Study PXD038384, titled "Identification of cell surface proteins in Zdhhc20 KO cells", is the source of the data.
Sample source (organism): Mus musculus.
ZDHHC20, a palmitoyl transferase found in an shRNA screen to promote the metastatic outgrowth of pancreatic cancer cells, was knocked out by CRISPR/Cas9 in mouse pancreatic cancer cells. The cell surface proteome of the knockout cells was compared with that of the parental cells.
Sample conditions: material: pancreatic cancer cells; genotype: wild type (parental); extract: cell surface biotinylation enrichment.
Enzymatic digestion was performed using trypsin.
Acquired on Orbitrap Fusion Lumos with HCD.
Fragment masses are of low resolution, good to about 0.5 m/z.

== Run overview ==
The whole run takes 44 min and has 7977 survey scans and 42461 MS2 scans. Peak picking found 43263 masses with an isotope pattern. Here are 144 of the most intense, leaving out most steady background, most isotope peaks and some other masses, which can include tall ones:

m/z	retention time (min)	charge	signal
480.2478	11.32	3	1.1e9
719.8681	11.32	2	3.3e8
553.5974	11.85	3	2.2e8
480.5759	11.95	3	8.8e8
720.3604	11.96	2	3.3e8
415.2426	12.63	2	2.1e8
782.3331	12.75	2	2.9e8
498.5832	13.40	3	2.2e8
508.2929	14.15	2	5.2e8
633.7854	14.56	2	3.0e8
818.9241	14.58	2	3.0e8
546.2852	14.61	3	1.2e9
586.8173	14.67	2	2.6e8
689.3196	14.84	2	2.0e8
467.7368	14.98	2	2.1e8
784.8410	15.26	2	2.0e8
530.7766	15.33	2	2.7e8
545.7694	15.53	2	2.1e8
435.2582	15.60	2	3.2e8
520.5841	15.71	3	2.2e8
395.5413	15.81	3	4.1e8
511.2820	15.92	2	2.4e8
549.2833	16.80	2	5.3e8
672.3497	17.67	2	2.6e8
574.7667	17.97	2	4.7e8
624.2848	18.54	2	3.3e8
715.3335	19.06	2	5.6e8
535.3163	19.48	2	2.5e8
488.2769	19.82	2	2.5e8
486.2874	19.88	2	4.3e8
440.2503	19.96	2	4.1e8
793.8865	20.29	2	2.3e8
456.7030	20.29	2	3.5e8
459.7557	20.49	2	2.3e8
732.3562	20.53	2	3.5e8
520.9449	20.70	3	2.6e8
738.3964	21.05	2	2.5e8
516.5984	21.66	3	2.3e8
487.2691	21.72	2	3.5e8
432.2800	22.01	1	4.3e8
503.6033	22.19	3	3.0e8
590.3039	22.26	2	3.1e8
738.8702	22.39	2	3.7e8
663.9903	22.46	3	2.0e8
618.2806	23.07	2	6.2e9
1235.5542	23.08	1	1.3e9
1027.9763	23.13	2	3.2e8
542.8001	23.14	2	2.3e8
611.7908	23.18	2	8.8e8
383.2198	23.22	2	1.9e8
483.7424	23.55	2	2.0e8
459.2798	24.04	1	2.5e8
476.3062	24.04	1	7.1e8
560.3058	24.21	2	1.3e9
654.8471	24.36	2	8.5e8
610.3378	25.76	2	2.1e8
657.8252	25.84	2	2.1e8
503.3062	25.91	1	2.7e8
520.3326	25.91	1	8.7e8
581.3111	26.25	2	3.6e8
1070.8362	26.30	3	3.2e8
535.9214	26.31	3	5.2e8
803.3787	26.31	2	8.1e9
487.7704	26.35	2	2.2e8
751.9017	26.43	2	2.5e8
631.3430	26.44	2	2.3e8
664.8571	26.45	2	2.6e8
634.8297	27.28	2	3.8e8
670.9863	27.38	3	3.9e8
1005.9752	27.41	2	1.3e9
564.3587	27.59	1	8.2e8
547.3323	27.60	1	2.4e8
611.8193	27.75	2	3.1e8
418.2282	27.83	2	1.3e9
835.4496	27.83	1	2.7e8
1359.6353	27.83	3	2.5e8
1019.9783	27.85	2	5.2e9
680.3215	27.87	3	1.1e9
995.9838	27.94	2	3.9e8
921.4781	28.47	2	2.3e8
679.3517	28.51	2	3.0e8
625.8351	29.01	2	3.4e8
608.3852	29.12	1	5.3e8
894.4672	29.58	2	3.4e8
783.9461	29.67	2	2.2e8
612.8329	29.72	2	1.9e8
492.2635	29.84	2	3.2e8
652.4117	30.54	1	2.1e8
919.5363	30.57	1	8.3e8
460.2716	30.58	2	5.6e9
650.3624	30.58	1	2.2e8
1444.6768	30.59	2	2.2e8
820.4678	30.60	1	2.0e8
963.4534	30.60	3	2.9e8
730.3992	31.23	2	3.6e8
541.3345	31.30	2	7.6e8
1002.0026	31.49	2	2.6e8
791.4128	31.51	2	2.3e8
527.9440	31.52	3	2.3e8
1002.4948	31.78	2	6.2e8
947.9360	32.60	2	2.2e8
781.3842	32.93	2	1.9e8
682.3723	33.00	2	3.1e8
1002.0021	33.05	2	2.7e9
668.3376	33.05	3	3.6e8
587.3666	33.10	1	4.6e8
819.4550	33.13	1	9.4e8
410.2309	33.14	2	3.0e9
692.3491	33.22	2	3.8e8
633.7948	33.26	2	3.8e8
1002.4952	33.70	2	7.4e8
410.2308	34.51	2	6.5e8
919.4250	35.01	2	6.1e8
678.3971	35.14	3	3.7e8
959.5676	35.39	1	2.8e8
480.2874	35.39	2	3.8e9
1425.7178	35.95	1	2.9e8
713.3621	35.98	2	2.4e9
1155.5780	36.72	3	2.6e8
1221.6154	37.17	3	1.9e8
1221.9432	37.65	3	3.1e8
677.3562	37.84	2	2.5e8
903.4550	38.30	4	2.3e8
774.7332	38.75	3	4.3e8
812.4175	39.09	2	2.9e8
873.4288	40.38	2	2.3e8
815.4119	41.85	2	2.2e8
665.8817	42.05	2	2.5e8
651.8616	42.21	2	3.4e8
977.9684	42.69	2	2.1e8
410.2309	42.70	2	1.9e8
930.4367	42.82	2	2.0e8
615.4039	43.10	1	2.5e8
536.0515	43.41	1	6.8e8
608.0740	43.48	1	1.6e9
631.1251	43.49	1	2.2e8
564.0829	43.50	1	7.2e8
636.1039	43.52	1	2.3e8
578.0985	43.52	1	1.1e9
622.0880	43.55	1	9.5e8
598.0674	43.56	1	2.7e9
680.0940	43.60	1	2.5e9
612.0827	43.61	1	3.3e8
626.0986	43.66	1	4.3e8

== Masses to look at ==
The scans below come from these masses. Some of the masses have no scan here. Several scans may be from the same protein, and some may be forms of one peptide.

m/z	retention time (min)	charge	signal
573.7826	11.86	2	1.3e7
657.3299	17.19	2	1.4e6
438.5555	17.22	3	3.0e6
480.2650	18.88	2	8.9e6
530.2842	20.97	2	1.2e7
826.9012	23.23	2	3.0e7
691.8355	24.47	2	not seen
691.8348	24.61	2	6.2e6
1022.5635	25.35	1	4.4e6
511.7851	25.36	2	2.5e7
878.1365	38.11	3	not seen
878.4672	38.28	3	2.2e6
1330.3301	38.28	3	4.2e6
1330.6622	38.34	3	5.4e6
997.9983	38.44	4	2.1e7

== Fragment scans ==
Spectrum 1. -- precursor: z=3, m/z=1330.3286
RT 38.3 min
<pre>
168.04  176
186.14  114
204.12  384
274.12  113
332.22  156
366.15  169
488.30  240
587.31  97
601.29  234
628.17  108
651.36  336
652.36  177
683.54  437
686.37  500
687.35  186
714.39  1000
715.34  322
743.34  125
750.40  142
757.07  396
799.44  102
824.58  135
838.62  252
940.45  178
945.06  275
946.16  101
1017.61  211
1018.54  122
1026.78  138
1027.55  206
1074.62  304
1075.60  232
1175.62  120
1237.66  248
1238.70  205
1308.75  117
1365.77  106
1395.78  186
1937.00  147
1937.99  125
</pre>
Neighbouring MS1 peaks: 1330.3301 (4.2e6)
Likeliest peptide: YRGSHIPESPLQFYVNYPNSGSVSAYGPGLVYGVANK via the M+1 peak (fairly high, 90%)
Source protein: Filamin-B (Flnb, Q80X90)
Fragment ions: 332.22 -> y3, 488.30 -> y5, 651.36 -> y6, 750.40 -> y7, 1017.61 -> y10, 1074.62 -> y11, 1308.75 -> y13, 1395.78 -> y14, 1937.00 -> y20, 601.29 -> b5, 714.39 -> b6, 940.45 -> b8, 1027.55 -> b9, 1365.77 -> b12, 683.54 -> b12++, 757.07 -> b13++, 838.62 -> b14++, 945.06 -> b16++, 1026.78 -> b17++, 686.37 -> a6, 1175.62 -> b20++ or y33+++, 1237.66 -> y12 or b11, 652.36 -> y6 iso1, 715.34 -> b6 iso1, 1018.54 -> y10 iso1, 1075.60 -> y11 iso1, 1937.99 -> y20 iso1

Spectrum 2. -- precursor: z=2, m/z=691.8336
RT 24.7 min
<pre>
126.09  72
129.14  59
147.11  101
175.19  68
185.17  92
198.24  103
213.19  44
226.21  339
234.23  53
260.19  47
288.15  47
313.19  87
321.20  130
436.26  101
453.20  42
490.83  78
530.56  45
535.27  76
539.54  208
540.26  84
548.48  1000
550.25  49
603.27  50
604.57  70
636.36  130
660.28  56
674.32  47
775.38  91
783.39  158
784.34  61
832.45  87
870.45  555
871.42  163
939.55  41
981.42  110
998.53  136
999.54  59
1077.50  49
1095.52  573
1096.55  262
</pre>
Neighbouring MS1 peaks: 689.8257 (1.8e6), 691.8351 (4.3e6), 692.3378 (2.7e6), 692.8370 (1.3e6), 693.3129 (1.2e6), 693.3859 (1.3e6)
Likeliest peptide: ACIPQSFTVDSSK (high, 99%)
Source protein: Filamin-B (Flnb, Q80X90)
Fragment ions: 234.23 -> y2, 321.20 -> y3, 436.26 -> y4, 535.27 -> y5, 636.36 -> y6, 783.39 -> y7, 870.45 -> y8, 998.53 -> y9, 1095.52 -> y10, 548.48 -> y10++, 175.19 -> b2, 288.15 -> b3, 129.14 -> y1-H2O, 981.42 -> y9-NH3, 490.83 -> y9-H2O++, 1077.50 -> y10-H2O, 539.54 -> y10-H2O++, 260.19 -> a3, 147.11 -> y1 or a2, 784.34 -> y7 iso1, 871.42 -> y8 iso1, 999.54 -> y9 iso1, 1096.55 -> y10 iso1

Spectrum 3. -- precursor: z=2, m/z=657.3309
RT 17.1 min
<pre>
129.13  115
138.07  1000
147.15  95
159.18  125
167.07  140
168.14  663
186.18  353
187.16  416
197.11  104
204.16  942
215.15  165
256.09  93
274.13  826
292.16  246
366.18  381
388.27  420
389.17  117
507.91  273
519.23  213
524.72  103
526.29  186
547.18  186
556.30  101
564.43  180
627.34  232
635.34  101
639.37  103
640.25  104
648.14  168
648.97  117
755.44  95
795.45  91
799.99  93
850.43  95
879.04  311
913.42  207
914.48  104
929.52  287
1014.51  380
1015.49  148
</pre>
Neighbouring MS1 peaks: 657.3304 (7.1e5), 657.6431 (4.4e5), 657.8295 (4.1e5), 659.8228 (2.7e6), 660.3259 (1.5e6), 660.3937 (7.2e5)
Likeliest peptide: GEITGTVHMPSGK (high, 99%)
Source protein: Filamin-B (Flnb, Q80X90)
Fragment ions: 147.15 -> y1, 204.16 -> y2, 388.27 -> y4, 519.23 -> y5, 755.44 -> y7, 913.42 -> y9, 1014.51 -> y10, 507.91 -> y10++, 564.43 -> y11++, 187.16 -> b2, 795.45 -> b8, 129.13 -> y1-H2O, 186.18 -> y2-H2O, 274.13 -> y3-NH3, 639.37 -> y6-NH3, 640.25 -> b7-H2O, 159.18 -> a2, 648.14 -> precursor-H2O++, 389.17 -> y4 iso1, 914.48 -> y9 iso1, 1015.49 -> y10 iso1

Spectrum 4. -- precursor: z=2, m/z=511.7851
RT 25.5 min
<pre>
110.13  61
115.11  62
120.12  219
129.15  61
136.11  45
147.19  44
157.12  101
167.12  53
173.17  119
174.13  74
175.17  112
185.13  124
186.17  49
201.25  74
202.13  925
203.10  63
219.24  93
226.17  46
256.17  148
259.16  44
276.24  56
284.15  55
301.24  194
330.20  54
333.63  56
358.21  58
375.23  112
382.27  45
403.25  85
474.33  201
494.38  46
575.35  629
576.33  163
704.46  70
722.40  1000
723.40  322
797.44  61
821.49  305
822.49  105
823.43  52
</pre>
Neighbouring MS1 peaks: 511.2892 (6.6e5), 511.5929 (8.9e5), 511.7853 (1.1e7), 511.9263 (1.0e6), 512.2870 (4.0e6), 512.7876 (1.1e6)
Likeliest peptide: SNVFTVVTR (high, 99%)
Source protein: Filamin-B (Flnb, Q80X90)
Fragment ions: 175.17 -> y1, 276.24 -> y2, 375.23 -> y3, 474.33 -> y4, 575.35 -> y5, 722.40 -> y6, 821.49 -> y7, 202.13 -> b2, 301.24 -> b3, 157.12 -> y1-H2O, 259.16 -> y2-NH3, 358.21 -> y3-NH3, 704.46 -> y6-H2O, 185.13 -> b2-NH3, 284.15 -> b3-NH3, 120.12 -> F immonium, 576.33 -> y5 iso1, 723.40 -> y6 iso1, 822.49 -> y7 iso1

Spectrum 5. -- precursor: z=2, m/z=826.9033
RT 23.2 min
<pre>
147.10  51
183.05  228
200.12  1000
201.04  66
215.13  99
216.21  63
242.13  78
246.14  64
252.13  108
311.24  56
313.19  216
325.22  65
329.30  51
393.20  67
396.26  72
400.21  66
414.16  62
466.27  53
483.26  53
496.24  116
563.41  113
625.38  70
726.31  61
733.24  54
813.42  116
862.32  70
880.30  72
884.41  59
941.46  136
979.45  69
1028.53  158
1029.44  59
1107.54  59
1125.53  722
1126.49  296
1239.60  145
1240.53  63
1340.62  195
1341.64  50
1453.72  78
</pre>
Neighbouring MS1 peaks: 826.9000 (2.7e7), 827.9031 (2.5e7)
Likeliest peptide: AQITNPSGASTECFVK (high, 99%)
Source protein: Filamin-B (Flnb, Q80X90)
Fragment ions: 147.10 -> y1, 246.14 -> y2, 393.20 -> y3, 496.24 -> y4, 726.31 -> y6, 813.42 -> y7, 884.41 -> y8, 941.46 -> y9, 1125.53 -> y11, 563.41 -> y11++, 1239.60 -> y12, 1340.62 -> y13, 1453.72 -> y14, 200.12 -> b2, 313.19 -> b3, 414.16 -> b4, 1107.54 -> y11-H2O, 183.05 -> b2-NH3, 396.26 -> b4-H2O, 1028.53 -> y10 or b11, 1126.49 -> y11 iso1, 1240.53 -> y12 iso1, 1341.64 -> y13 iso1

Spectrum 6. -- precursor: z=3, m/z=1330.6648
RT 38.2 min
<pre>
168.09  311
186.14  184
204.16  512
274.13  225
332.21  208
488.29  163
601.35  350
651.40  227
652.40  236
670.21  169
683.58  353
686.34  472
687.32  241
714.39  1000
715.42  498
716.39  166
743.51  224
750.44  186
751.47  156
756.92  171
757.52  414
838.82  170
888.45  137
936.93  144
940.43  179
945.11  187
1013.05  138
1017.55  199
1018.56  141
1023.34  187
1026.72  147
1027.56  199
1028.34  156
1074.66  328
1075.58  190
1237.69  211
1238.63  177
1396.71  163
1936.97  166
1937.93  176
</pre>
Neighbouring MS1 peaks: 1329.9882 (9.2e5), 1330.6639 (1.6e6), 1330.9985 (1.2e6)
Likeliest peptide: YRGSHIPESPLQFYVNYPNSGSVSAYGPGLVYGVANK via the M+2 peak (fairly high, 85%)
Source protein: Filamin-B (Flnb, Q80X90)
Fragment ions: 332.21 -> y3, 488.29 -> y5, 651.40 -> y6, 750.44 -> y7, 1017.55 -> y10, 1074.66 -> y11, 1936.97 -> y20, 601.35 -> b5, 714.39 -> b6, 940.43 -> b8, 1027.56 -> b9, 683.58 -> b12++, 756.92 -> b13++, 838.82 -> b14++, 945.11 -> b16++, 1026.72 -> b17++, 686.34 -> a6, 888.45 -> b15++ or b24-H2O+++, 1237.69 -> y12 or b11, 715.42 -> b6 iso1, 1018.56 -> y10 iso1, 1075.58 -> y11 iso1, 1937.93 -> y20 iso1

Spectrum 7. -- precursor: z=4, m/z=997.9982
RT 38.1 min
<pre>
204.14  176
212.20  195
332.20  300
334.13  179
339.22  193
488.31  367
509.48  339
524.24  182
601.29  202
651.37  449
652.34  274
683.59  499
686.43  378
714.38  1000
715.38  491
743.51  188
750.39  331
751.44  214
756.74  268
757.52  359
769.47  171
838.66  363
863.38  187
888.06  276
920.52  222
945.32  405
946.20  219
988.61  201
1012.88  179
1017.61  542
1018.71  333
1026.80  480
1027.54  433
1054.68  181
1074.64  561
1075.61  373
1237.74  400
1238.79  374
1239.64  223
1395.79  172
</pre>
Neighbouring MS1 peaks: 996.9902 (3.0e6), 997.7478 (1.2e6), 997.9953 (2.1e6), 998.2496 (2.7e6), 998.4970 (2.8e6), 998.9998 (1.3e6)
Likeliest peptide: YRGSHIPESPLQFYVNYPNSGSVSAYGPGLVYGVANK via the M+1 peak (medium, 70%); or YRGSHIPESPLQFYVN(+0.98)YPNSGSVSAYGPGLVYGVANK (very low, 10%)
Source protein: Filamin-B (Flnb, Q80X90), if the peptide is right
Fragment ions under the best match: 332.20 -> y3, 488.31 -> y5, 651.37 -> y6, 750.39 -> y7, 920.52 -> y9, 1017.61 -> y10, 509.48 -> y10++, 1074.64 -> y11, 1237.74 -> y12, 1395.79 -> y14, 601.29 -> b5, 714.38 -> b6, 1027.54 -> b9, 683.59 -> b12++, 756.74 -> b13++, 838.66 -> b14++, 888.06 -> b15++, 945.32 -> b16++, 1026.80 -> b17++, 686.43 -> a6, 863.38 -> y18++ or y8, 715.38 -> b6 iso1, 1018.71 -> y10 iso1, 1075.61 -> y11 iso1

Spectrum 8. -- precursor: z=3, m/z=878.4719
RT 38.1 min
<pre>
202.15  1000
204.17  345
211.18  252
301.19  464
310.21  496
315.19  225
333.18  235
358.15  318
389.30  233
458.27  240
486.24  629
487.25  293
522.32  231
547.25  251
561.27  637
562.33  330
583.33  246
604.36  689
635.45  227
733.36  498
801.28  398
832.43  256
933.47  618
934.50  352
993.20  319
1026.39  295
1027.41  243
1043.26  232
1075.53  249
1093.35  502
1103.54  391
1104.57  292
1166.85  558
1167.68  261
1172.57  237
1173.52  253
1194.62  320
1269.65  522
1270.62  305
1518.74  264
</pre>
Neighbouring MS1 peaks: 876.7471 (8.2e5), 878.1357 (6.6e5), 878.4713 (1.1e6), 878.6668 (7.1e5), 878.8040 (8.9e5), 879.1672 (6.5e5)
Likeliest peptide: SNVFTVVTRGAGIGGLGITVEGPSESK via the M+1 peak (fairly high, 90%)
Source protein: Filamin-B (Flnb, Q80X90)
Fragment ions: 547.25 -> y5, 604.36 -> y6, 733.36 -> y7, 832.43 -> y8, 933.47 -> y9, 1103.54 -> y11, 993.20 -> y21++, 1093.35 -> y23++, 1166.85 -> y24++, 202.15 -> b2, 301.19 -> b3, 522.32 -> b10-H2O++, 1172.57 -> b12-NH3, 934.50 -> y9 iso1, 1104.57 -> y11 iso1

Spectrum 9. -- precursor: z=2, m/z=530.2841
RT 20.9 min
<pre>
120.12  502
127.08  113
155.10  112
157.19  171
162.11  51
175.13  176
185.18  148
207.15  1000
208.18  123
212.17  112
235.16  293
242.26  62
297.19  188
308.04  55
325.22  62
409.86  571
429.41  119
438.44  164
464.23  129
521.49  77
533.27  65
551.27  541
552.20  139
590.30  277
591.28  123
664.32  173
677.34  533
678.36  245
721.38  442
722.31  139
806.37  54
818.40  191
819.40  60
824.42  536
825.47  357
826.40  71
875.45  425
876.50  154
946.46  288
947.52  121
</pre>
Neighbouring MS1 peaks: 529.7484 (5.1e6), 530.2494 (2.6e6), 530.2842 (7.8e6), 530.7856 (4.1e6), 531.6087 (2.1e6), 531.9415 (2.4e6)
Likeliest peptide: IAGPGLSSCVR (high, 99%)
Source protein: Filamin-B (Flnb, Q80X90)
Fragment ions: 175.13 -> y1, 464.23 -> y4, 551.27 -> y5, 664.32 -> y6, 721.38 -> y7, 818.40 -> y8, 409.86 -> y8++, 875.45 -> y9, 438.44 -> y9++, 946.46 -> y10, 185.18 -> b2, 242.26 -> b3, 533.27 -> y5-H2O, 429.41 -> y9-H2O++, 157.19 -> a2, 521.49 -> precursor-H2O++, 552.20 -> y5 iso1, 722.31 -> y7 iso1, 819.40 -> y8 iso1, 876.50 -> y9 iso1, 947.52 -> y10 iso1

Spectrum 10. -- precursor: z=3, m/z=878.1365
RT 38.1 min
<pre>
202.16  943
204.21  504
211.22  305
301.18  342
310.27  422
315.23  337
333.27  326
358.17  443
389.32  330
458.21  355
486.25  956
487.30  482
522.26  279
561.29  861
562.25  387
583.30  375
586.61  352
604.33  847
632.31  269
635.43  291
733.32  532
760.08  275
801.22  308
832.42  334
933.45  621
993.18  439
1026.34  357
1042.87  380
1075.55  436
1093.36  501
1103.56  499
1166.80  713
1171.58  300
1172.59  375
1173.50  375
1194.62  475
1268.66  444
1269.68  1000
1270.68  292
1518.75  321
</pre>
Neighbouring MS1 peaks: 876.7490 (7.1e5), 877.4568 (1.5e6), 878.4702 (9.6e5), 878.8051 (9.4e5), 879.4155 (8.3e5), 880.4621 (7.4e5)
Likeliest peptide: SNVFTVVTRGAGIGGLGITVEGPSESK (fairly high, 90%)
Source protein: Filamin-B (Flnb, Q80X90)
Fragment ions: 604.33 -> y6, 733.32 -> y7, 832.42 -> y8, 933.45 -> y9, 1103.56 -> y11, 993.18 -> y21++, 1042.87 -> y22++, 1093.36 -> y23++, 1166.80 -> y24++, 202.16 -> b2, 301.18 -> b3, 522.26 -> b10-H2O++, 1171.58 -> b12-H2O, 1172.59 -> b12-NH3

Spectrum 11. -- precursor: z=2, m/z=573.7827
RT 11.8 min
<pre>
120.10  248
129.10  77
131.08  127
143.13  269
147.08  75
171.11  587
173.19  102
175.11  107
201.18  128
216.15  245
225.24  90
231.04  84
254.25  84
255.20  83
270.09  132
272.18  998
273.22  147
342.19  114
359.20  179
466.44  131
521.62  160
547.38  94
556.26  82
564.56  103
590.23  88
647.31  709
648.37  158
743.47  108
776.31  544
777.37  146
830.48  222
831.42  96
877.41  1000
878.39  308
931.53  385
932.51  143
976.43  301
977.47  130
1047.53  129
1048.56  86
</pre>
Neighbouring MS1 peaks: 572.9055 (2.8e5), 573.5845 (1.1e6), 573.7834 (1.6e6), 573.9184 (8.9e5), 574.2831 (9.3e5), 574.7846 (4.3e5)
Likeliest peptide: VAVTEGCQPSR (high, 98%)
Source protein: Filamin-B (Flnb, Q80X90)
Fragment ions: 175.11 -> y1, 359.20 -> y3, 590.23 -> y5, 647.31 -> y6, 776.31 -> y7, 877.41 -> y8, 976.43 -> y9, 1047.53 -> y10, 171.11 -> b2, 270.09 -> b3, 342.19 -> y3-NH3, 143.13 -> a2, 648.37 -> y6 iso1, 777.37 -> y7 iso1, 878.39 -> y8 iso1, 977.47 -> y9 iso1, 1048.56 -> y10 iso1

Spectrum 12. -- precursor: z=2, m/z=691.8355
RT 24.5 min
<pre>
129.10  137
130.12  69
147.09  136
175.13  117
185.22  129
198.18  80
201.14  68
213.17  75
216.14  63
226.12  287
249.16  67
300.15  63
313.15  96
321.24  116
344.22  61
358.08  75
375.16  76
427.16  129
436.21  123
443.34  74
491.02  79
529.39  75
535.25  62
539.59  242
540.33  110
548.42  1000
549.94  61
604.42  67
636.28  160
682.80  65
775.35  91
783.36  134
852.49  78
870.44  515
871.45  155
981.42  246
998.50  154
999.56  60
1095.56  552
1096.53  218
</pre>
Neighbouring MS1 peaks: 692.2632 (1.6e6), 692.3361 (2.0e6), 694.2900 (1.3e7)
The same precursor as scan 2 and at about the same time. Recurring here: scan 2's y4, y5, y6, y7, y8, y9, y10 and y10++.
Likeliest peptide: ACIPQSFTVDSSK (high, 99%)
Source protein: Filamin-B (Flnb, Q80X90)
Fragment ions: 321.24 -> y3, 436.21 -> y4, 535.25 -> y5, 636.28 -> y6, 783.36 -> y7, 870.44 -> y8, 998.50 -> y9, 1095.56 -> y10, 548.42 -> y10++, 175.13 -> b2, 129.10 -> y1-H2O, 216.14 -> y2-H2O, 852.49 -> y8-H2O, 981.42 -> y9-NH3, 147.09 -> y1 or a2, 682.80 -> precursor-H2O++, 871.45 -> y8 iso1, 999.56 -> y9 iso1, 1096.53 -> y10 iso1

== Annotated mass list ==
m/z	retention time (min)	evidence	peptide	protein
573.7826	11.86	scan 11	VAVTEGCQPSR	Flnb
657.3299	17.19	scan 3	GEITGTVHMPSGK	Flnb
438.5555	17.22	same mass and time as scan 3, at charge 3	GEITGTVHMPSGK	Flnb
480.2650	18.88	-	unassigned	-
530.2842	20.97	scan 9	IAGPGLSSCVR	Flnb
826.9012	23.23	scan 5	AQITNPSGASTECFVK	Flnb
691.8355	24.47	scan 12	ACIPQSFTVDSSK	Flnb
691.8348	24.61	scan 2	ACIPQSFTVDSSK	Flnb
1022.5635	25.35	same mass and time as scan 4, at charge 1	SNVFTVVTR	Flnb
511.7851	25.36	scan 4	SNVFTVVTR	Flnb
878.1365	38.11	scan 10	SNVFTVVTRGAGIGGLGITVEGPSESK	Flnb
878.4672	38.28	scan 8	SNVFTVVTRGAGIGGLGITVEGPSESK via the M+1 peak	Flnb
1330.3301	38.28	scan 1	YRGSHIPESPLQFYVNYPNSGSVSAYGPGLVYGVANK via the M+1 peak	Flnb
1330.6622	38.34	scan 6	YRGSHIPESPLQFYVNYPNSGSVSAYGPGLVYGVANK via the M+2 peak	Flnb
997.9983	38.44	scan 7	YRGSHIPESPLQFYVNYPNSGSVSAYGPGLVYGVANK via the M+1 peak (uncertain)	Flnb, if the peptide is right

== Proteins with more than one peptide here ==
- Scans 1, 2, 3, 4, 5, 6, 8, 9, 10, 11 and 12: 8 peptides of Filamin-B (Flnb, Q80X90). These scans cover residues 1268-1283, 1320-1330, 1346-1372, 1426-1449, 1758-1770 and 1802-1838 of its 2602 residues. Scan 7 may belong here too.